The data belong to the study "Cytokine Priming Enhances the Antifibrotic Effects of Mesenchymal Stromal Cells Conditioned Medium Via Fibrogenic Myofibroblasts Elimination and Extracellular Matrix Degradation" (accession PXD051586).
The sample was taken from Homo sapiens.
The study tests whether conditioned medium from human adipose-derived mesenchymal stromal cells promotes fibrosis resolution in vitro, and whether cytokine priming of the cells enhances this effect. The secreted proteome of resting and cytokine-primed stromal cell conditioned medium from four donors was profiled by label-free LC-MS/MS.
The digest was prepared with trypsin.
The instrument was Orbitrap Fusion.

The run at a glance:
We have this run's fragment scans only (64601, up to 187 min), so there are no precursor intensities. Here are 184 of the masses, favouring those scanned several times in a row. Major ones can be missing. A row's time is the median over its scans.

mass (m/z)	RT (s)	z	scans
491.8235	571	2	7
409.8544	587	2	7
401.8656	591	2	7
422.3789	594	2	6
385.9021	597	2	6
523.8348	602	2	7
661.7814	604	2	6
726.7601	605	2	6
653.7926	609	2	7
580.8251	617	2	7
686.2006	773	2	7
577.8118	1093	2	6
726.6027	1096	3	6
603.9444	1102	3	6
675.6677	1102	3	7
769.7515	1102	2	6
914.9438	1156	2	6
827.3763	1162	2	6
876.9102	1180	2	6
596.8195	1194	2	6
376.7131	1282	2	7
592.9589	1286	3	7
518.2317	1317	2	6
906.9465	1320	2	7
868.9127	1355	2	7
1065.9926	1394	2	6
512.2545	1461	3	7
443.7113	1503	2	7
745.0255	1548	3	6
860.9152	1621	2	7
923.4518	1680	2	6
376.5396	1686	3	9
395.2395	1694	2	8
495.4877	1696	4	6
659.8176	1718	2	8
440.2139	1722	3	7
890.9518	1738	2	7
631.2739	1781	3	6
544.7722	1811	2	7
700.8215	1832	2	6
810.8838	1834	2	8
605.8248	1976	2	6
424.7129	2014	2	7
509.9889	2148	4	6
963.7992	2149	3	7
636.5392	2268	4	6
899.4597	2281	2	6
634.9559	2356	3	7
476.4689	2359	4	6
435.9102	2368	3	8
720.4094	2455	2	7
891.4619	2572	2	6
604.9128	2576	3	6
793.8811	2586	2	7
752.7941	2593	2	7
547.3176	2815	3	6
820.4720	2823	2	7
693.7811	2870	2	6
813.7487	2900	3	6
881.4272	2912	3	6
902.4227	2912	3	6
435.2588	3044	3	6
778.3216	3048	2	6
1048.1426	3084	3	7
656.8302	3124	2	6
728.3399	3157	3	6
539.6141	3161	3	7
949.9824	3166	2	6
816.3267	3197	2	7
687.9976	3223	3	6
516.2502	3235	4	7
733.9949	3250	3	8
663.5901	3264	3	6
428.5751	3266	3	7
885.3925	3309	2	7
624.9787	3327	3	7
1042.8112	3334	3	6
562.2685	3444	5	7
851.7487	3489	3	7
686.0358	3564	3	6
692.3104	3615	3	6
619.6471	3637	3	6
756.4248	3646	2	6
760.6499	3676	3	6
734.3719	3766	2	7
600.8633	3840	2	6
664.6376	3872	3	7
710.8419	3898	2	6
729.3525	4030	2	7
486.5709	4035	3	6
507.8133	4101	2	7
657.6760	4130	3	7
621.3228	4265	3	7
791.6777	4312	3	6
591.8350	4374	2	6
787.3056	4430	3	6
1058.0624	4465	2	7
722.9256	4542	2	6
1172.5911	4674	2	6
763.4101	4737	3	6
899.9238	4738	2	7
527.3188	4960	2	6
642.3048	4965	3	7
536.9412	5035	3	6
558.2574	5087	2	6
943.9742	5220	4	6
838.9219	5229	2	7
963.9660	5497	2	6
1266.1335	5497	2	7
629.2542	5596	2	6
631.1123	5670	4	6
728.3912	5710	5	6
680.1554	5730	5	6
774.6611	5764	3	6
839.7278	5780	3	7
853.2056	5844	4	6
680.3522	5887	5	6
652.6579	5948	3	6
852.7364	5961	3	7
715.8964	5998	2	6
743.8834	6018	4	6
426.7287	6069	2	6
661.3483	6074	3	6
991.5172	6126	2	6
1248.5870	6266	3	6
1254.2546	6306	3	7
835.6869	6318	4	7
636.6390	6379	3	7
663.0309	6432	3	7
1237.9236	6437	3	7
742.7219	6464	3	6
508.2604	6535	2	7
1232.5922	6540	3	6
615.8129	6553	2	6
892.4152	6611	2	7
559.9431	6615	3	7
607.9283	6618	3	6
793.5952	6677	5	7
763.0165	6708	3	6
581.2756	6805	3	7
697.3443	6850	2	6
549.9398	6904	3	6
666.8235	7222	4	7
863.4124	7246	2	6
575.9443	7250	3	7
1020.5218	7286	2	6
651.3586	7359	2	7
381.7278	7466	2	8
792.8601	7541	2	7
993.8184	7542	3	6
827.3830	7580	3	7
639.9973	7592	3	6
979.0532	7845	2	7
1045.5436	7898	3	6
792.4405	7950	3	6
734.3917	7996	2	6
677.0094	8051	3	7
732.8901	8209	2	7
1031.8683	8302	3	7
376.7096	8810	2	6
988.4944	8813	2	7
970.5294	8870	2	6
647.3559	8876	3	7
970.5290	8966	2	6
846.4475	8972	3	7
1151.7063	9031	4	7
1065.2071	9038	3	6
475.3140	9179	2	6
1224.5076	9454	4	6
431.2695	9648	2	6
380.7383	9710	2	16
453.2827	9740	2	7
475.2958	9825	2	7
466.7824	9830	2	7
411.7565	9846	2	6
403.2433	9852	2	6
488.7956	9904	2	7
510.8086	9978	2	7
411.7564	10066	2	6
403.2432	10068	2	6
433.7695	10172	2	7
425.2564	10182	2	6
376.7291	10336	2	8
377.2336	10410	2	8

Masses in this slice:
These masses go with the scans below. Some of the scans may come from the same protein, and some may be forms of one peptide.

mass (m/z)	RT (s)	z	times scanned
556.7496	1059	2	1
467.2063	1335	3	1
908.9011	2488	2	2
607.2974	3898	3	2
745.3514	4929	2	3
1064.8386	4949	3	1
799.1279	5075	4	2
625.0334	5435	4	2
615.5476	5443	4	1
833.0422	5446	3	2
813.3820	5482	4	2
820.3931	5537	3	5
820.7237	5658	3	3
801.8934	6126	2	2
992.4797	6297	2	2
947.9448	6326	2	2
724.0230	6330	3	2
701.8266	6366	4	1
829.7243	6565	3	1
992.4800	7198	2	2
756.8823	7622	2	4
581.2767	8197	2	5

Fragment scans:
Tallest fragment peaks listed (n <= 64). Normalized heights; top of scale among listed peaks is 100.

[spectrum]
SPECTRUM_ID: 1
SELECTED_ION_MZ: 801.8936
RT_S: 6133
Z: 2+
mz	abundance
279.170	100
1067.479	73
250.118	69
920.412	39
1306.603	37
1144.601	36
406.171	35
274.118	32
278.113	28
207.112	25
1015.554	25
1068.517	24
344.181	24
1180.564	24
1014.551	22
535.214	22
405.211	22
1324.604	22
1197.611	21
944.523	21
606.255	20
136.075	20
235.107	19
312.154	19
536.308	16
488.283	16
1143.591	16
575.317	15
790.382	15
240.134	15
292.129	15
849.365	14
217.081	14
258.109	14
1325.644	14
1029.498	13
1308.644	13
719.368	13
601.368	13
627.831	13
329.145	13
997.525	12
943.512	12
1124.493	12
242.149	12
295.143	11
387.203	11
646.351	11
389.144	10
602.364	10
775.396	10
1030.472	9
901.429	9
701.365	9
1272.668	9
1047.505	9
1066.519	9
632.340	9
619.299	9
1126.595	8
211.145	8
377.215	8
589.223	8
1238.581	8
Likeliest peptide: NYQEAKDAFLGSFL [very strong]
Source protein: Albumin (ALB, P02769, Bos taurus), a common contaminant
Peak labels:
- 136.075: Y immonium
- 207.112: internal SF-CO
- 235.107: internal SF
- 250.118: a2
- 258.109: internal QE
- 278.113: b2
- 279.170: y2
- 292.129: internal YQ
- 329.145: internal QEA
- 389.144: b3-NH3
- 405.211: y4-H2O
- 406.171: b3
- 535.214: b4
- 536.308: y5
- 589.223: b5-NH3
- 606.255: b5
- 619.299: b11^2
- 849.365: b7
- 920.412: b8
- 997.525: y9
- 1067.479: b9
- 1180.564: b10
- 1197.611: y11
- 1306.603: b12-H2O
- 1308.644: y12-NH3
- 1324.604: b12

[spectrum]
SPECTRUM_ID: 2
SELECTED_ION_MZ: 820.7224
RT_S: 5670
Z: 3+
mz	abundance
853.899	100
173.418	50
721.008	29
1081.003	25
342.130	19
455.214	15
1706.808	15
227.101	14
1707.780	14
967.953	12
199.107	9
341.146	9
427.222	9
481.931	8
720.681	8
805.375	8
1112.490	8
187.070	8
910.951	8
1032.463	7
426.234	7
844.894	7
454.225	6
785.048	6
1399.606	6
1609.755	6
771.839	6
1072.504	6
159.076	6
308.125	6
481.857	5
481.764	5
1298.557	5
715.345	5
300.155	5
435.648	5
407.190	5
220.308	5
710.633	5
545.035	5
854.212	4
Likeliest peptide: DAIPEN(+0.98)LPPLTADFAEDKDVC(+58.01)K [strong]
Source protein: Albumin (ALB, P02769, Bos taurus), a common contaminant
Peak labels:
- 159.076: a2
- 187.070: b2
- 199.107: internal PE-CO
- 227.101: internal PE
- 300.155: b3
- 308.125: y2
- 342.130: internal PEN(+0.98)
- 407.190: y3
- 455.214: internal IPEN(+0.98)
- 721.008: y19^3
- 805.375: y14^2
- 844.894: y15-H2O^2
- 853.899: y15^2
- 967.953: y17^2
- 1032.463: y18^2
- 1072.504: y19-NH3^2
- 1081.003: y19^2
- 1112.490: y9
- 1298.557: y11
- 1399.606: y12
- 1609.755: y14
- 1706.808: y15

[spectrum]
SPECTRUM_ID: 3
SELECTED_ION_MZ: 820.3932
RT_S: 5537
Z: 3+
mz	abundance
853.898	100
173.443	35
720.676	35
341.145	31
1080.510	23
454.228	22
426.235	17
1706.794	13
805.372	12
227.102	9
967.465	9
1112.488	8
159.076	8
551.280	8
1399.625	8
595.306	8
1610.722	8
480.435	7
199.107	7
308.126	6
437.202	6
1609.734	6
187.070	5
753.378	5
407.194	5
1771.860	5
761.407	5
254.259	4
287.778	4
Compared with scan 2, this peptide measures about 0.99 Da lighter. The peaks in common include that scan's b2, y2, y3, y9, y14, y14^2, y15 and y15^2. Moved by the same mass, divided by the ion's charge: that scan's y17^2 to 967.465, y19^2 to 1080.510, y19^3 to 720.676.
Likeliest peptide: DAIPENLPPLTADFAEDKDVC(+58.01)K [strong]
Source protein: Albumin (ALB, P02769, Bos taurus), a common contaminant
Peak labels:
- 159.076: a2
- 187.070: b2
- 199.107: internal PE-CO
- 227.102: internal PE
- 308.126: y2
- 341.145: internal PEN
- 407.194: y3
- 454.228: internal IPEN
- 551.280: internal PENLP
- 595.306: internal PPLTAD
- 720.676: y19^3
- 753.378: b7
- 805.372: y14^2
- 853.898: y15^2
- 967.465: y17^2
- 1080.510: y19^2
- 1112.488: y9
- 1609.734: y14
- 1706.794: y15

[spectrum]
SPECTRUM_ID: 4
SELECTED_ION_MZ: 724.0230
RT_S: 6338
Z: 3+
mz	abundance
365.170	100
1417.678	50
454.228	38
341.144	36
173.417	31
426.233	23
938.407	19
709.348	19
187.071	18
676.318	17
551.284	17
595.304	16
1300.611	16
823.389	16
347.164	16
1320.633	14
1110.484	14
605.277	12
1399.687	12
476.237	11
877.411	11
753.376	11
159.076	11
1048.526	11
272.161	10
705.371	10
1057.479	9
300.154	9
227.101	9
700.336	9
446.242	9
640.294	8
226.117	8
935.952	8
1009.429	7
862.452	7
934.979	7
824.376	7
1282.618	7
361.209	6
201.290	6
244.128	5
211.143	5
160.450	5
Relative to scan 3, this peptide measures about 289.11 Da lighter. The peaks in common include scan 3's b2 and b7. Shifted by that mass, divided by the ion's charge: scan 3's y9 to 823.389 (y7 here), y14 to 1320.633 (y12 here), y15 to 1417.678 (y13 here), y15^2 to 709.348 (y13^2 here), y19^2 to 935.952 (y17^2 here).
Likeliest peptide: DAIPENLPPLTADFAEDKDV [very strong]
Source protein: Albumin (ALB, P02769, Bos taurus), a common contaminant
Peak labels:
- 159.076: a2
- 187.071: b2
- 211.143: internal IP
- 227.101: internal PE
- 244.128: internal DK
- 272.161: a3
- 300.154: b3
- 341.144: internal PEN
- 361.209: y3
- 454.228: internal IPEN
- 476.237: y4
- 551.284: internal PENLP
- 595.304: internal PPLTAD
- 605.277: y5
- 640.294: b6
- 676.318: y6
- 700.336: y13-H2O^2
- 709.348: y13^2
- 753.376: b7
- 823.389: y7
- 935.952: y17^2
- 938.407: y8
- 1009.429: y9
- 1110.484: y10
- 1320.633: y12
- 1399.687: y13-H2O
- 1417.678: y13

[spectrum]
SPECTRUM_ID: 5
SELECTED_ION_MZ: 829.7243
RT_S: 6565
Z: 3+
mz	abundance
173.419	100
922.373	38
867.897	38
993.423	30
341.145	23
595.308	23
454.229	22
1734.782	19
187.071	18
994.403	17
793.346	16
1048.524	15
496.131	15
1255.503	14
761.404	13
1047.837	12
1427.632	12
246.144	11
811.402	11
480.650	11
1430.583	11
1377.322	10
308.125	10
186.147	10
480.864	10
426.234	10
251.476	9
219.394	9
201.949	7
Likeliest peptide: DAIPENLPPLTADFAEDK(+27.99)DVC(+58.01)K [weak]
Source protein: Albumin (ALB, P02769, Bos taurus), a common contaminant, if the peptide is right
Peak labels:
- 187.071: b2
- 308.125: y2
- 341.145: internal PEN
- 454.229: internal IPEN
- 595.308: internal PPLTAD
- 793.346: y6
- 867.897: y15^2
- 922.373: y7
- 993.423: y8
- 1255.503: y10
- 1734.782: y15

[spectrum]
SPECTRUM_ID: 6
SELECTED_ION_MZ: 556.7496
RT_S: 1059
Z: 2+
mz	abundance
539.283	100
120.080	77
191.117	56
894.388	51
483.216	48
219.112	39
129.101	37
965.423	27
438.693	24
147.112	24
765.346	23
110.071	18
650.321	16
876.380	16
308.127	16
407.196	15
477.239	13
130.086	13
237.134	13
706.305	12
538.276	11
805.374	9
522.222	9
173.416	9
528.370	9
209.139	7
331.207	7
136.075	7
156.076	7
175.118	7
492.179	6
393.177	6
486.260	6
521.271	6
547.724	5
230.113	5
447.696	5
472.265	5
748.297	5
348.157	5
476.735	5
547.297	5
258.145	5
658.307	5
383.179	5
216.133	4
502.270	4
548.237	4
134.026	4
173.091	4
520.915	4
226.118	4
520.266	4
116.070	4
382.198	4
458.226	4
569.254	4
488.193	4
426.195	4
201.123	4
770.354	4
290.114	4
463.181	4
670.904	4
Likeliest peptide: FAEDKDVC(+58.01)K [very strong]
Source protein: Albumin (ALB, P02769, Bos taurus), a common contaminant
Peak labels:
- 120.080: F immonium
- 129.101: y1-H2O
- 130.086: y1-NH3
- 147.112: y1
- 191.117: a2
- 219.112: b2
- 308.127: y2
- 348.157: b3
- 383.179: y6^2
- 407.196: y3
- 438.693: y7-H2O^2
- 447.696: y7^2
- 458.226: internal DKDV
- 463.181: b4
- 483.216: y8^2
- 522.222: y4
- 548.237: prec-NH3^2
- 650.321: y5
- 706.305: b6
- 765.346: y6
- 805.374: b7
- 876.380: y7-H2O
- 894.388: y7
- 965.423: y8

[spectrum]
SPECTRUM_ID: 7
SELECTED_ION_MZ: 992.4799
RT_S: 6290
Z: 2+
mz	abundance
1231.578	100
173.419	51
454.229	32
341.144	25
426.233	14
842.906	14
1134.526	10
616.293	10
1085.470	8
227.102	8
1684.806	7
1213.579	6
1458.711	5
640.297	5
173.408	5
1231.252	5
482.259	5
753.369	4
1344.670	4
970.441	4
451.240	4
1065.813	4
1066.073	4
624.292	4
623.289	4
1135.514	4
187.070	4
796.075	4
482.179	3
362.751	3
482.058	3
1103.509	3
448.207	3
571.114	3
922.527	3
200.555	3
Likeliest peptide: DAIPENLPPLT(+27.99)ADFAEDK [very weak]
Source protein: Albumin (ALB, P02769, Bos taurus), a common contaminant, if the peptide is right
Peak labels:
- 187.070: b2
- 227.102: internal PE
- 341.144: internal PEN
- 454.229: internal IPEN
- 616.293: y11^2
- 640.297: b6
- 753.369: b7
- 842.906: y15^2
- 1134.526: y10
- 1213.579: y11-H2O
- 1231.578: y11
- 1344.670: y12
- 1458.711: y13
- 1684.806: y15

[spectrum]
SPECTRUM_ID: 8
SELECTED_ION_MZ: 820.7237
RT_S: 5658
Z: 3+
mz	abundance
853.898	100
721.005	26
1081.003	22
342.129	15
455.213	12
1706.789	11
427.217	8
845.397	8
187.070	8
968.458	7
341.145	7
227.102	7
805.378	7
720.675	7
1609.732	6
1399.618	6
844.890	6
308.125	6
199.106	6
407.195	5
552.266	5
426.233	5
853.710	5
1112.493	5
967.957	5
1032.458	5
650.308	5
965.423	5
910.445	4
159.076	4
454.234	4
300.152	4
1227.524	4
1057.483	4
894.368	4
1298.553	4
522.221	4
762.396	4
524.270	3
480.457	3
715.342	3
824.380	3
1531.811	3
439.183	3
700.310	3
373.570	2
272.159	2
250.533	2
The same precursor as scan 2 and at about the same time. Recurring here: scan 2's y14, y14^2, y15, y15^2, y17^2, y18^2, y19^2 and y19^3.
Likeliest peptide: DAIPEN(+0.98)LPPLTADFAEDKDVC(+58.01)K [very strong]
Source protein: Albumin (ALB, P02769, Bos taurus), a common contaminant
Peak labels:
- 159.076: a2
- 187.070: b2
- 199.106: internal PE-CO
- 227.102: internal PE
- 272.159: a3
- 300.152: b3
- 308.125: y2
- 342.129: internal PEN(+0.98)
- 407.195: y3
- 439.183: y7-NH3^2
- 455.213: internal IPEN(+0.98)
- 522.221: y4
- 552.266: internal PEN(+0.98)LP
- 650.308: y5
- 700.310: y12^2
- 721.005: y19^3
- 805.378: y14^2
- 844.890: y15-H2O^2
- 845.397: y15-NH3^2
- 853.898: y15^2
- 910.445: y16^2
- 965.423: y8
- 967.957: y17^2
- 968.458: y17^2+i
- 1032.458: y18^2
- 1081.003: y19^2
- 1112.493: y9
- 1227.524: y10
- 1298.553: y11
- 1399.618: y12
- 1609.732: y14
- 1706.789: y15

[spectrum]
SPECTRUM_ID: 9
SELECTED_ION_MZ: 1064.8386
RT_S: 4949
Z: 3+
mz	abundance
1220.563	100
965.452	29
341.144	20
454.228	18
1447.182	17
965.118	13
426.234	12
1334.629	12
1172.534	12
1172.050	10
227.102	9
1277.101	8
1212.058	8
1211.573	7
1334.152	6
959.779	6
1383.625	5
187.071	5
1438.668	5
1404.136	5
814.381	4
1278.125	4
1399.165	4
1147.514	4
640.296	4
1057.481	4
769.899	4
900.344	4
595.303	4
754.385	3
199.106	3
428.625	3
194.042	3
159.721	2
Compared with scan 3, the neutral mass is about 733.34 Da heavier. Shared peaks include that scan's b2. Moved by the same mass, divided by the ion's charge: that scan's y14^2 to 1172.050 (y20^2 here), y15^2 to 1220.563 (y21^2 here), y17^2 to 1334.152 (y23^2 here), y19^2 to 1447.182 (y25^2 here).
Likeliest peptide: DAIPENLPPLTADFAEDKDVC(+58.01)KNYQEAK [strong]
Source protein: Albumin (ALB, P02769, Bos taurus), a common contaminant
Peak labels:
- 187.071: b2
- 199.106: internal PE-CO
- 227.102: internal PE
- 454.228: internal IPEN
- 640.296: b6
- 814.381: y13^2
- 1172.050: y20^2
- 1211.573: y21-H2O^2
- 1212.058: b22-H2O^2
- 1220.563: y21^2
- 1277.101: y22^2
- 1278.125: b23^2
- 1334.152: y23^2
- 1438.668: y25-NH3^2
- 1447.182: y25^2

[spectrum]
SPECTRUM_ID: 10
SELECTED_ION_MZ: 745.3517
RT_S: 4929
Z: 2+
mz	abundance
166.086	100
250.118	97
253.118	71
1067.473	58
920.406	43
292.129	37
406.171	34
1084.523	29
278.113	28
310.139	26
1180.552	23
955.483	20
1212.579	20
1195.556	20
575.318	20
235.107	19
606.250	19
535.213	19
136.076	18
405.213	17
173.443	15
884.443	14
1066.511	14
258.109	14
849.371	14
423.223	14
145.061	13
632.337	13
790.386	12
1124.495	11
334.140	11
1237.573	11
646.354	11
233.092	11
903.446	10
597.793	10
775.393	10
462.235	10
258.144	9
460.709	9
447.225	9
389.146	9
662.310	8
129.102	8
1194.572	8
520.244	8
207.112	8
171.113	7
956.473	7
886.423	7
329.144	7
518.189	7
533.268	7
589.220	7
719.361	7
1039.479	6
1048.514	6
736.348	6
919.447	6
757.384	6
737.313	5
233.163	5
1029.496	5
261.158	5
Relative to scan 1, this peptide measures about 113.08 Da lighter. The peaks in common include scan 1's b2, b3, b4, b5, b7, b8, b9 and b10. Shifted by that mass: scan 1's y2 to 166.086 (y1 here), y5 to 423.223 (y4 here), y9 to 884.443 (y8 here), y11 to 1084.523 (y10 here).
Likeliest peptide: NYQEAKDAFLGSF [very strong]
Source protein: Albumin (ALB, P02769, Bos taurus), a common contaminant
Peak labels:
- 136.076: Y immonium
- 145.061: internal GS
- 166.086: y1
- 171.113: internal LG
- 233.163: internal FL-CO
- 235.107: y2-H2O
- 250.118: a2
- 253.118: y2
- 258.109: internal QE
- 258.144: internal LGS
- 261.158: internal FL
- 278.113: b2
- 292.129: y3-H2O
- 310.139: y3
- 329.144: internal QEA
- 334.140: internal DAF
- 389.146: b3-NH3
- 405.213: y4-H2O
- 406.171: b3
- 423.223: y4
- 447.225: internal DAFL
- 460.709: b8^2
- 462.235: internal KDAF
- 518.189: b4-NH3
- 535.213: b4
- 589.220: b5-NH3
- 597.793: y11-H2O^2
- 606.250: b5
- 736.348: prec-H2O^2
- 849.371: b7
- 884.443: y8
- 920.406: b8
- 955.483: y9
- 1039.479: a9
- 1066.511: y10-H2O
- 1067.473: b9
- 1084.523: y10
- 1180.552: b10
- 1194.572: y11-H2O
- 1195.556: y11-NH3
- 1212.579: y11
- 1237.573: b11

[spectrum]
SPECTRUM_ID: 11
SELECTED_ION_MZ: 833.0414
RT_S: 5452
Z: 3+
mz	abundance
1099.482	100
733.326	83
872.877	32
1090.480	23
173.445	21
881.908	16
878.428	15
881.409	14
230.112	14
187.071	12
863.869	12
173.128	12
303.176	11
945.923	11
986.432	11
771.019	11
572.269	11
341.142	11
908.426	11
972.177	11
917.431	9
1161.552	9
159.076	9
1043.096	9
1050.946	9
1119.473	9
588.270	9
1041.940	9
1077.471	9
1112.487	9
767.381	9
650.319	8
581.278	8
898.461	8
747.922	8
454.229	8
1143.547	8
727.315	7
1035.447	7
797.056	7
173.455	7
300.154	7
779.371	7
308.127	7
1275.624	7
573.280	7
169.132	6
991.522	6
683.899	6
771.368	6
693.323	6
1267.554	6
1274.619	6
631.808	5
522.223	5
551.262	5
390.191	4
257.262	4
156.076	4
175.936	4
Likeliest peptide: DAIPENLPPLTADFAEDKDVC(+58.01)K with a calcium ion in place of two protons (+37.947 Da) (unlocalised) [weak]
Source protein: Albumin (ALB, P02769, Bos taurus), a common contaminant, if the peptide is right
Peak labels:
- 159.076: a2
- 187.071: b2
- 300.154: b3
- 308.127: y2
- 341.142: internal PEN
- 454.229: internal IPEN
- 522.223: y4
- 650.319: y5
- 733.326: y19^3
- 771.019: y20^3
- 863.869: y15-H2O^2
- 872.877: y15^2
- 986.432: y17^2
- 1041.940: y18-H2O^2
- 1050.946: y18^2
- 1090.480: y19-H2O^2
- 1099.482: y19^2
- 1112.487: y9

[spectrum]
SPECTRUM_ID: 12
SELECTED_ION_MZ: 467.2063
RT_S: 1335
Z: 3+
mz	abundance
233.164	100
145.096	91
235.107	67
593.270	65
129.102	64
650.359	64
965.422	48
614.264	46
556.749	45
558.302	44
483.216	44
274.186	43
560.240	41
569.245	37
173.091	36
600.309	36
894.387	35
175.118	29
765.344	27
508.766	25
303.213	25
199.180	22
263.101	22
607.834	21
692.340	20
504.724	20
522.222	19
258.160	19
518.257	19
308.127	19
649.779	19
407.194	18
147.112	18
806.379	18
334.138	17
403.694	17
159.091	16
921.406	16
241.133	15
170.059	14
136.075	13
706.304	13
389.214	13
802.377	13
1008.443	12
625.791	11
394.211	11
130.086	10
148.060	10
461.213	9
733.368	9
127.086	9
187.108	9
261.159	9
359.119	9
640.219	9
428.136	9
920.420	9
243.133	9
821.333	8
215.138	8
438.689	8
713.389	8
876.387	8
Relative to scan 6, this peptide measures about 287.11 Da heavier. Shared peaks include scan 6's y1, y2, y3, y4, y6, y7, y8 and y8^2.
Likeliest peptide: TADFAEDKDVC(+58.01)K [very strong]
Source protein: Albumin (ALB, P02769, Bos taurus), a common contaminant
Peak labels:
- 129.102: y1-H2O
- 130.086: y1-NH3
- 145.096: a2
- 147.112: y1
- 173.091: b2
- 308.127: y2
- 334.138: internal ADF
- 407.194: y3
- 438.689: y7-H2O^2
- 483.216: y8^2
- 522.222: y4
- 556.749: y9^2
- 614.264: y10^2
- 649.779: y11^2
- 765.344: y6
- 894.387: y7
- 965.422: y8

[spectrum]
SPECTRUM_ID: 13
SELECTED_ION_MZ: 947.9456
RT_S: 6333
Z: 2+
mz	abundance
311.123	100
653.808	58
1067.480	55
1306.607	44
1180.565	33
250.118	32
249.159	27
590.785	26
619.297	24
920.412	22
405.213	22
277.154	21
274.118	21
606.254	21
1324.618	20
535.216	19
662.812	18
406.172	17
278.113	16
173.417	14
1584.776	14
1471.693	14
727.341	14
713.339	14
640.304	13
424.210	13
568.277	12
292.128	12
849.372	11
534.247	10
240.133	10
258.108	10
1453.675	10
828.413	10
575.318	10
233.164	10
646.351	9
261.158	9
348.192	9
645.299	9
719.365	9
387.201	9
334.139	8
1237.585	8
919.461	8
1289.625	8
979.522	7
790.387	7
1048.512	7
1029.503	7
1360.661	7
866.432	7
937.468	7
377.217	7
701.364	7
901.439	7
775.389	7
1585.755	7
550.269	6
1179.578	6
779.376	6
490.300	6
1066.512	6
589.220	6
Relative to scan 1, this peptide measures about 292.10 Da heavier. The peaks in common include scan 1's b4, b5, b7, b8, b9, b10, b11^2 and b12. Shifted by that mass: that scan's y5 to 828.413 (y7 here).
Likeliest peptide: NYQEAKDAFLGSFLYE [very strong]
Source protein: Albumin (ALB, P02769, Bos taurus), a common contaminant
Peak labels:
- 233.164: internal FL-CO
- 249.159: internal LY-CO
- 250.118: a2
- 258.108: internal QE
- 261.158: internal FL
- 277.154: internal LY
- 278.113: b2
- 292.128: internal YQ
- 311.123: y2
- 334.139: internal DAF
- 348.192: internal SFL
- 405.213: internal FLGS
- 406.172: b3
- 424.210: y3
- 534.247: b9^2
- 535.216: b4
- 589.220: b5-NH3
- 590.785: b10^2
- 606.254: b5
- 619.297: b11^2
- 640.304: y5-H2O
- 653.808: b12-H2O^2
- 662.812: b12^2
- 727.341: b13-H2O^2
- 828.413: y7
- 849.372: b7
- 920.412: b8
- 1067.480: b9
- 1180.565: b10
- 1237.585: b11
- 1306.607: b12-H2O
- 1324.618: b12
- 1453.675: b13-H2O
- 1471.693: b13
- 1584.776: b14

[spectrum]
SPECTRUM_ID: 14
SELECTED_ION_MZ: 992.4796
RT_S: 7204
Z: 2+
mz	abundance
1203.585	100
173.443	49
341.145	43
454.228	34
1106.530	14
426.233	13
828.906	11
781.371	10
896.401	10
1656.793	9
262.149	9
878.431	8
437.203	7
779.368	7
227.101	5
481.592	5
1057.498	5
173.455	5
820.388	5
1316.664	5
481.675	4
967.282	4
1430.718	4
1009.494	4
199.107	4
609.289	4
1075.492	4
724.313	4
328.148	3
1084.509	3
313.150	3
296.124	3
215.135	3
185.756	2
Likeliest peptide: (+27.99)-DAIPENLPPLTADFAEDK [moderate]
Source protein: Albumin (ALB, P02769, Bos taurus), a common contaminant, if the peptide is right
Peak labels:
- 199.107: internal PE-CO
- 227.101: internal PE
- 328.148: b3
- 341.145: internal PEN
- 454.228: internal IPEN
- 609.289: y5
- 724.313: y6
- 781.371: b7
- 820.388: y15-NH3^2
- 828.906: y15^2
- 878.431: b8
- 896.401: y8
- 1009.494: y9
- 1106.530: y10
- 1203.585: y11
- 1316.664: y12
- 1430.718: y13
- 1656.793: y15

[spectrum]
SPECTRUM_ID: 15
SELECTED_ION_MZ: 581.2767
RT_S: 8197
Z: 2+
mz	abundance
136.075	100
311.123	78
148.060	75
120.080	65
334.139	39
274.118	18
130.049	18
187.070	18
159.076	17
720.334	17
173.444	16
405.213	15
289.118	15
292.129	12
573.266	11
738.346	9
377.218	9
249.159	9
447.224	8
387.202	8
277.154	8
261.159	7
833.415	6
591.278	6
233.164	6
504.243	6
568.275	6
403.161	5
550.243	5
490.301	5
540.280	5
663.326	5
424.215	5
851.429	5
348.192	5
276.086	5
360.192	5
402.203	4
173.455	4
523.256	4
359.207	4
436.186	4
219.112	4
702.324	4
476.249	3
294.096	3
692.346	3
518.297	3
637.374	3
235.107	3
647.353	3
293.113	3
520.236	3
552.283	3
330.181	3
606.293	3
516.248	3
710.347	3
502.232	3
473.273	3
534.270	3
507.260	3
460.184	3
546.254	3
Relative to scan 13, the neutral mass is about 733.34 Da lighter. Recurring here: scan 13's y2. Shifted by that mass: scan 13's b8 to 187.070 (b2 here), b9 to 334.139 (b3 here), b10 to 447.224 (b4 here), b11 to 504.243 (b5 here), b12 to 591.278 (b6 here).
Likeliest peptide: DAFLGSFLYE [very strong]
Source protein: Albumin (ALB, P02769, Bos taurus), a common contaminant
Peak labels:
- 120.080: F immonium
- 130.049: y1-H2O
- 136.075: Y immonium
- 148.060: y1
- 159.076: a2
- 187.070: b2
- 219.112: internal AF
- 233.164: internal FL-CO
- 235.107: internal SF
- 249.159: internal LY-CO
- 261.159: internal FL
- 274.118: internal GSF-H2O
- 277.154: internal LY
- 292.129: internal GSF
- 293.113: y2-H2O
- 311.123: y2
- 330.181: internal SFL-H2O
- 334.139: b3
- 348.192: internal SFL
- 405.213: internal FLGS
- 447.224: b4
- 476.249: a5
- 504.243: b5
- 573.266: b6-H2O
- 591.278: b6
- 710.347: a7
- 720.334: b7-H2O
- 738.346: b7
- 833.415: b8-H2O
- 851.429: b8

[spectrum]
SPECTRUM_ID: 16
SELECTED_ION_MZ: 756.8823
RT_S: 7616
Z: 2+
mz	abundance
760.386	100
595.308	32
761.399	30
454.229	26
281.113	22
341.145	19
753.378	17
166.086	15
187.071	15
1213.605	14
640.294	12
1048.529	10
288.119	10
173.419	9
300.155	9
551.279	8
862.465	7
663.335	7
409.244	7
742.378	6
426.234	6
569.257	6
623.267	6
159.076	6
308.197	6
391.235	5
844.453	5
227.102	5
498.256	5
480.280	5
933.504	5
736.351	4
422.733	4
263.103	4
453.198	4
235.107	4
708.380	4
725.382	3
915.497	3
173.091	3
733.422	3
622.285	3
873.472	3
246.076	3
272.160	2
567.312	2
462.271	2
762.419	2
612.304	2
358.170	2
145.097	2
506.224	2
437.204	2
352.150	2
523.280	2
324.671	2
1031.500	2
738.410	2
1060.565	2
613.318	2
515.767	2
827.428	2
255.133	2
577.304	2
Compared with scan 4, the neutral mass is about 657.30 Da lighter. Shared peaks include that scan's b2, b3, b6 and b7. Moved by the same mass: that scan's y7 to 166.086 (y1 here), y8 to 281.113 (y2 here), y10 to 453.198 (y4 here), y12 to 663.335 (y6 here), y13 to 760.386 (y7 here).
Likeliest peptide: DAIPENLPPLTADF [very strong]
Source protein: Albumin (ALB, P02769, Bos taurus), a common contaminant
Peak labels:
- 145.097: internal TA-CO
- 159.076: a2
- 166.086: y1
- 173.091: internal TA
- 187.071: b2
- 227.102: internal PE
- 263.103: y2-H2O
- 272.160: a3
- 281.113: y2
- 288.119: internal TAD
- 300.155: b3
- 308.197: internal LPP
- 341.145: internal PEN
- 352.150: y3
- 409.244: internal PPLT
- 453.198: y4
- 454.229: internal IPEN
- 480.280: internal PPLTA
- 498.256: internal PLTAD
- 551.279: internal PENLP
- 595.308: internal PPLTAD
- 622.285: b6-H2O
- 623.267: b6-NH3
- 640.294: b6
- 663.335: y6
- 725.382: a7
- 736.351: b7-NH3
- 742.378: y7-H2O
- 753.378: b7
- 760.386: y7
- 873.472: y8
- 1060.565: b10
- 1213.605: y11

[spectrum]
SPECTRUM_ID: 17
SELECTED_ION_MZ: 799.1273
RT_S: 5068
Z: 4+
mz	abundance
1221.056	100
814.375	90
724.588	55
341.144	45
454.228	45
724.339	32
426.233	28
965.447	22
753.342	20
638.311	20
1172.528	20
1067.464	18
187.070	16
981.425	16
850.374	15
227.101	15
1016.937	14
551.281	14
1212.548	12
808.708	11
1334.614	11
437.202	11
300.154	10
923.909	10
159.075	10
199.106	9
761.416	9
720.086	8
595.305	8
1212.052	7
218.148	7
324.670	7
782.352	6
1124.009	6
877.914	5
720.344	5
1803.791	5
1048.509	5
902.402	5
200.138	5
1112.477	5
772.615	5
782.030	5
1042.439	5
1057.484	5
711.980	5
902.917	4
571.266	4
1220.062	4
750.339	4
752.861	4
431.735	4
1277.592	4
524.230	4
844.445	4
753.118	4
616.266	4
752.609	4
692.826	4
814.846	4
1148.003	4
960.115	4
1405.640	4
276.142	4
Compared with scan 9, the neutral mass is about 0.99 Da heavier. Recurring here: that scan's b2. Moved by the same mass, divided by the ion's charge: that scan's y20^2 to 1172.528, y21^2 to 1221.056, y22^2 to 1277.592.
Likeliest peptide: DAIPENLPPLTADFAEDKDVC(+58.01)KN(+0.98)YQEAK [very strong]
Source protein: Albumin (ALB, P02769, Bos taurus), a common contaminant
Peak labels:
- 159.075: a2
- 187.070: b2
- 199.106: internal PE-CO
- 200.138: y2-H2O
- 218.148: y2
- 227.101: internal PE
- 300.154: b3
- 341.144: internal PEN
- 454.228: internal IPEN
- 551.281: internal PENLP
- 571.266: y9^2
- 595.305: internal PPLTAD
- 616.266: y15^3
- 638.311: y5
- 692.826: y11^2
- 711.980: y18^3
- 724.339: y25^4
- 724.588: y25^4+i
- 750.339: y12^2
- 752.609: y26^4
- 752.861: y26^4+i
- 753.118: y26^4+2i
- 753.342: y6
- 782.030: y20^3
- 814.375: b22^3
- 814.846: y13^2
- 850.374: y14^2
- 923.909: y15^2
- 965.447: y25^3
- 981.425: y16^2
- 1016.937: y17^2
- 1042.439: y8
- 1067.464: y18^2
- 1124.009: y19^2
- 1148.003: b21-H2O^2
- 1172.528: y20^2
- 1212.052: b22-H2O^2
- 1212.548: b22-NH3^2
- 1221.056: y21^2
- 1277.592: y22^2
- 1334.614: y23^2

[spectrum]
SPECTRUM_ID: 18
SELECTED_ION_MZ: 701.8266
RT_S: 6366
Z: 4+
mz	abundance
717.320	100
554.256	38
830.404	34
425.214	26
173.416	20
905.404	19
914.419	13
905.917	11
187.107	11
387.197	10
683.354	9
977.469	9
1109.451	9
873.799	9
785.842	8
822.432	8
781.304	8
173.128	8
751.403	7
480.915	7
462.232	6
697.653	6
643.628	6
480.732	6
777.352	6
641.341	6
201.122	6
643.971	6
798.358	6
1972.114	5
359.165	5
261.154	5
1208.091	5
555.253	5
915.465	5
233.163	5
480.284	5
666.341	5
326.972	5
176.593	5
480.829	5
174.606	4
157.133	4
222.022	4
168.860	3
Likeliest peptide: DVC(+58.01)KNYQEAKDAFLGSFLYEYSR [strong]
Source protein: Albumin (ALB, P02769, Bos taurus), a common contaminant
Peak labels:
- 187.107: a2
- 359.165: y5^2
- 425.214: y3
- 462.232: internal KDAF
- 480.732: y7-NH3^2
- 554.256: y4
- 717.320: y5
- 781.304: b6
- 785.842: b13^2
- 830.404: y6
- 905.404: b16-H2O^2
- 905.917: b16-NH3^2
- 914.419: b16^2
- 977.469: y7
- 1109.451: b9

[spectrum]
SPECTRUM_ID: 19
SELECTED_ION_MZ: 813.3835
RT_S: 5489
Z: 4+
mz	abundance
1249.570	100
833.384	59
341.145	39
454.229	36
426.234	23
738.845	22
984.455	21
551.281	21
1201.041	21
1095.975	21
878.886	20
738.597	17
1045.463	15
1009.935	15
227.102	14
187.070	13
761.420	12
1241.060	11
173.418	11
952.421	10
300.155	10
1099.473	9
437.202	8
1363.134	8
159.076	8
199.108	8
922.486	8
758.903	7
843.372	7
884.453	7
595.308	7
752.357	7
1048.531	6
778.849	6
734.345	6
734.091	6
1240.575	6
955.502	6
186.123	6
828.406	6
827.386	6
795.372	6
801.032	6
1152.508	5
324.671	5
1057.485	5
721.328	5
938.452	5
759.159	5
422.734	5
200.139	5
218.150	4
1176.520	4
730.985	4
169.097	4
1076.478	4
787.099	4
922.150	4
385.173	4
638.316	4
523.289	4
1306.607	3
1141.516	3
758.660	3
Against scan 9, the neutral mass is about 58.01 Da heavier. Shared peaks include scan 9's b2. Shifted by that mass, divided by the ion's charge: scan 9's y13^2 to 843.372, y20^2 to 1201.041, y21^2 to 1249.570, y23^2 to 1363.134.
Likeliest peptide: DAIPENLPPLTADFAEDKDVC(+58.01)K(+58.01)NYQEAK [moderate]
Source protein: Albumin (ALB, P02769, Bos taurus), a common contaminant, if the peptide is right
Peak labels:
- 159.076: a2
- 187.070: b2
- 199.108: internal PE-CO
- 200.139: y2-H2O
- 218.150: y2
- 227.102: internal PE
- 300.155: b3
- 341.145: internal PEN
- 454.229: internal IPEN
- 551.281: internal PENLP
- 595.308: internal PPLTAD
- 638.316: y5
- 721.328: y11^2
- 730.985: y18^3
- 734.345: y6-H2O
- 738.597: y25^4
- 738.845: y25^4+i
- 752.357: y6
- 778.849: y12^2
- 801.032: y20^3
- 833.384: y21^3
- 843.372: y13^2
- 878.886: y14^2
- 938.452: y7
- 952.421: y15^2
- 984.455: y25^3
- 1009.935: y16^2
- 1045.463: y17^2
- 1095.975: y18^2
- 1099.473: y8
- 1152.508: y19^2
- 1201.041: y20^2
- 1240.575: y21-H2O^2
- 1241.060: b22-H2O^2
- 1249.570: y21^2
- 1363.134: y23^2

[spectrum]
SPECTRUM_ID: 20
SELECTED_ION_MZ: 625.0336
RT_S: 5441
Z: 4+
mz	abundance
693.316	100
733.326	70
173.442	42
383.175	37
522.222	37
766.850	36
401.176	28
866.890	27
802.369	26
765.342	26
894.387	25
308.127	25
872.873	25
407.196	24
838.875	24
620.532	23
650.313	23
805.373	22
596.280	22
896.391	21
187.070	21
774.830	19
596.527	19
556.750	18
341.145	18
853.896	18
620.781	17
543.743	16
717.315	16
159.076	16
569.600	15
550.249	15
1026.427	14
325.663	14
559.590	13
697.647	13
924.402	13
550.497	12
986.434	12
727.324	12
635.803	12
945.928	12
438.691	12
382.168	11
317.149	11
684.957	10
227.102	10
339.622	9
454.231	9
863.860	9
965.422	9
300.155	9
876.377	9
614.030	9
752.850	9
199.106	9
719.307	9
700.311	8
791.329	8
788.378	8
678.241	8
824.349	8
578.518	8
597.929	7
Compared with scan 3, this peptide measures about 37.95 Da heavier. The peaks in common include scan 3's b2, y2, y3, y14^2 and y15^2. Moved by the same mass, divided by the ion's charge: scan 3's b7 to 791.329, y19^3 to 733.326.
Likeliest peptide: DAIPENLPPLTADFAEDKDVC(+58.01)K, carrying a calcium ion in place of two protons (+37.947 Da) at an undetermined site [strong]
Source protein: Albumin (ALB, P02769, Bos taurus), a common contaminant
Peak labels:
- 159.076: a2
- 187.070: b2
- 300.155: b3
- 308.127: y2
- 317.149: y5-NH3^2
- 325.663: y5^2
- 383.175: y6^2
- 407.196: y3
- 438.691: y7-H2O^2
- 522.222: y4
- 550.249: y19^4
- 550.497: y19^4+i
- 556.750: y9^2
- 569.600: y15^3
- 578.518: y20^4
- 596.280: y21^4
- 596.527: y21^4+i
- 620.532: prec-H2O^4
- 620.781: prec-NH3^4
- 650.313: y5
- 678.241: b6
- 700.311: y12^2
- 733.326: y19^3
- 765.342: y6
- 791.329: b7
- 805.373: y14^2
- 853.896: y15^2
- 876.377: y7-H2O
- 894.387: y7
- 965.422: y8

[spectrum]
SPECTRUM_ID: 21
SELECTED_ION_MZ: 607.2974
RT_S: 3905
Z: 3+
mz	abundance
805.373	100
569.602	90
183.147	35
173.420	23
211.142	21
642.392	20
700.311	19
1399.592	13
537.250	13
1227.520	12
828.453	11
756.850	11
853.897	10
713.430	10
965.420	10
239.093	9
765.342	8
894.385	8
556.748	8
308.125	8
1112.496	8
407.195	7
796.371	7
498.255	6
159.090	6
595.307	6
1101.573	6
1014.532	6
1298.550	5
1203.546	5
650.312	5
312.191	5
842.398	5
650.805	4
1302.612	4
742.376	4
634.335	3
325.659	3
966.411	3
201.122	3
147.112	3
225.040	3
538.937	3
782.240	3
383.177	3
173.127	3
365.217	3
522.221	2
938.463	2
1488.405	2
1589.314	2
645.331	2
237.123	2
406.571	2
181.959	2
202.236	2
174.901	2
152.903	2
Against scan 12, this peptide measures about 420.27 Da heavier. Shared peaks include that scan's y1, y2, y3, y4, y6, y7, y8 and y9^2.
Likeliest peptide: LPPLTADFAEDKDVC(+58.01)K [very strong]
Source protein: Albumin (ALB, P02769, Bos taurus), a common contaminant
Peak labels:
- 147.112: y1
- 183.147: a2
- 211.142: b2
- 308.125: y2
- 312.191: internal PLT
- 325.659: y5^2
- 383.177: y6^2
- 407.195: y3
- 498.255: internal PLTAD
- 522.221: y4
- 537.250: y14^3
- 556.748: y9^2
- 569.602: y15^3
- 595.307: internal PPLTAD
- 650.312: y5
- 700.311: y12^2
- 756.850: y13^2
- 765.342: y6
- 796.371: y14-H2O^2
- 805.373: y14^2
- 853.897: y15^2
- 894.385: y7
- 965.420: y8
- 1112.496: y9
- 1227.520: y10
- 1298.550: y11
- 1399.592: y12

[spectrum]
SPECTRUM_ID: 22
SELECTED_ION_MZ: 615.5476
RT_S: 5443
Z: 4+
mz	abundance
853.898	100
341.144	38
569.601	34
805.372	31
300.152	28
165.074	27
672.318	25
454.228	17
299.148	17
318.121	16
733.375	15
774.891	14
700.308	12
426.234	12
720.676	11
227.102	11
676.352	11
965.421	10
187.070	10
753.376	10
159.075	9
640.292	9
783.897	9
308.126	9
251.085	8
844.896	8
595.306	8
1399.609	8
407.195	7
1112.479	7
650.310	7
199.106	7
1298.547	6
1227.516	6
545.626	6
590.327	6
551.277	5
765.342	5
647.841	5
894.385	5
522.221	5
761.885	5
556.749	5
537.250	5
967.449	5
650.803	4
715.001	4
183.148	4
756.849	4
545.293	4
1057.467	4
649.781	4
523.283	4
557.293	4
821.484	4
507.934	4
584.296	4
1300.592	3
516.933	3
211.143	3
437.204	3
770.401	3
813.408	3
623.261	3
The same neutral mass as scan 3, at another charge, but 2 min earlier. The peaks in common include scan 3's b2, b7, y2, y3, y9, y14^2, y15^2 and y19^3.
Likeliest peptide: DAIPENLPPLTADFAEDKDVC(+58.01)K [very strong]
Source protein: Albumin (ALB, P02769, Bos taurus), a common contaminant
Peak labels:
- 159.075: a2
- 183.148: internal IP-CO
- 187.070: b2
- 199.106: internal PE-CO
- 211.143: internal IP
- 227.102: internal PE
- 300.152: b3
- 308.126: y2
- 341.144: internal PEN
- 407.195: y3
- 454.228: internal IPEN
- 522.221: y4
- 537.250: y14^3
- 551.277: internal PENLP
- 556.749: y9^2
- 569.601: y15^3
- 595.306: internal PPLTAD
- 623.261: b6-NH3
- 640.292: b6
- 649.781: y11^2
- 650.310: y5
- 700.308: y12^2
- 720.676: y19^3
- 753.376: b7
- 756.849: y13^2
- 765.342: y6
- 805.372: y14^2
- 844.896: y15-H2O^2
- 853.898: y15^2
- 894.385: y7
- 965.421: y8
- 1112.479: y9
- 1227.516: y10
- 1298.547: y11
- 1399.609: y12

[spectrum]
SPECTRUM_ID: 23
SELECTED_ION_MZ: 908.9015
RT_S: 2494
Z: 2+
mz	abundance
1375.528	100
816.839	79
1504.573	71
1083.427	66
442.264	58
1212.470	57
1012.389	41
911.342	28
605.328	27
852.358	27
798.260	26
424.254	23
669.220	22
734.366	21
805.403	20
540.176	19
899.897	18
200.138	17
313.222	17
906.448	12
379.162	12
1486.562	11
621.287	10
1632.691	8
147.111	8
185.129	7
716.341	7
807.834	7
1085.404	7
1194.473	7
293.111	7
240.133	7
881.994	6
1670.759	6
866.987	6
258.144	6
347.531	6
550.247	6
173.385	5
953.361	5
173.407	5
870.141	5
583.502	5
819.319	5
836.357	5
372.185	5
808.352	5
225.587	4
Likeliest peptide: LAKEYEATLEEC(+58.01)C(+58.01)AK [very strong]
Source protein: Albumin (ALB, P02769, Bos taurus), a common contaminant
Peak labels:
- 147.111: y1
- 185.129: b2
- 200.138: y2-H2O
- 240.133: internal KE-H2O
- 258.144: internal KE
- 293.111: internal EY
- 313.222: b3
- 379.162: y3
- 424.254: b4-H2O
- 442.264: b4
- 540.176: y4
- 550.247: internal KEYE
- 605.328: b5
- 669.220: y5
- 734.366: b6
- 798.260: y6
- 805.403: b7
- 807.834: y13-H2O^2
- 816.839: y13^2
- 852.358: y14^2
- 899.897: prec-H2O^2
- 906.448: b8
- 911.342: y7
- 1012.389: y8
- 1083.427: y9
- 1212.470: y10
- 1375.528: y11
- 1486.562: y12-H2O
- 1504.573: y12

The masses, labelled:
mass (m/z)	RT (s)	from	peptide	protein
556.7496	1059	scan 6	FAEDKDVC(+58.01)K	ALB of Bos taurus, a contaminant
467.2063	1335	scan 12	TADFAEDKDVC(+58.01)K	ALB of Bos taurus, a contaminant
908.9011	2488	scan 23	LAKEYEATLEEC(+58.01)C(+58.01)AK	ALB of Bos taurus, a contaminant
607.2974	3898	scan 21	LPPLTADFAEDKDVC(+58.01)K	ALB of Bos taurus, a contaminant
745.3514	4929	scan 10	NYQEAKDAFLGSF	ALB of Bos taurus, a contaminant
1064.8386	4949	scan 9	DAIPENLPPLTADFAEDKDVC(+58.01)KNYQEAK	ALB of Bos taurus, a contaminant
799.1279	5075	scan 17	DAIPENLPPLTADFAEDKDVC(+58.01)KN(+0.98)YQEAK	ALB of Bos taurus, a contaminant
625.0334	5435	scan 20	DAIPENLPPLTADFAEDKDVC(+58.01)K, carrying a calcium ion in place of two protons (+37.947 Da) at an undetermined site	ALB of Bos taurus, a contaminant
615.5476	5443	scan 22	DAIPENLPPLTADFAEDKDVC(+58.01)K	ALB of Bos taurus, a contaminant
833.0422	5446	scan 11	DAIPENLPPLTADFAEDKDVC(+58.01)K + a calcium ion in place of two protons (+37.947 Da) (site open) (only a guess)	ALB of Bos taurus, a contaminant, if the peptide is right
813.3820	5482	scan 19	DAIPENLPPLTADFAEDKDVC(+58.01)K(+58.01)NYQEAK (uncertain)	ALB of Bos taurus, a contaminant, if the peptide is right
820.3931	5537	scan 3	DAIPENLPPLTADFAEDKDVC(+58.01)K	ALB of Bos taurus, a contaminant
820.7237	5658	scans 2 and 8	DAIPEN(+0.98)LPPLTADFAEDKDVC(+58.01)K	ALB of Bos taurus, a contaminant
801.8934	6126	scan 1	NYQEAKDAFLGSFL	ALB of Bos taurus, a contaminant
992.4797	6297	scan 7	DAIPENLPPLT(+27.99)ADFAEDK (only a guess)	ALB of Bos taurus, a contaminant, if the peptide is right
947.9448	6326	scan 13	NYQEAKDAFLGSFLYE	ALB of Bos taurus, a contaminant
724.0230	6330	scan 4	DAIPENLPPLTADFAEDKDV	ALB of Bos taurus, a contaminant
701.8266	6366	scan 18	DVC(+58.01)KNYQEAKDAFLGSFLYEYSR	ALB of Bos taurus, a contaminant
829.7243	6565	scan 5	DAIPENLPPLTADFAEDK(+27.99)DVC(+58.01)K (only a guess)	ALB of Bos taurus, a contaminant, if the peptide is right
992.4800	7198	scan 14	(+27.99)-DAIPENLPPLTADFAEDK (uncertain)	ALB of Bos taurus, a contaminant, if the peptide is right
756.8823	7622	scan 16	DAIPENLPPLTADF	ALB of Bos taurus, a contaminant
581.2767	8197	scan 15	DAFLGSFLYE	ALB of Bos taurus, a contaminant

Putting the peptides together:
- Scans 1, 2, 3, 4, 6, 8, 9, 10, 12, 13, 15, 16, 17, 18, 20, 21, 22 and 23: 13 peptides of Albumin (ALB, P02769, Bos taurus), a common contaminant. These scans cover residues 319-359 and 372-386 of its 607 residues. Scans 5, 7, 11, 14 and 19 may belong here too.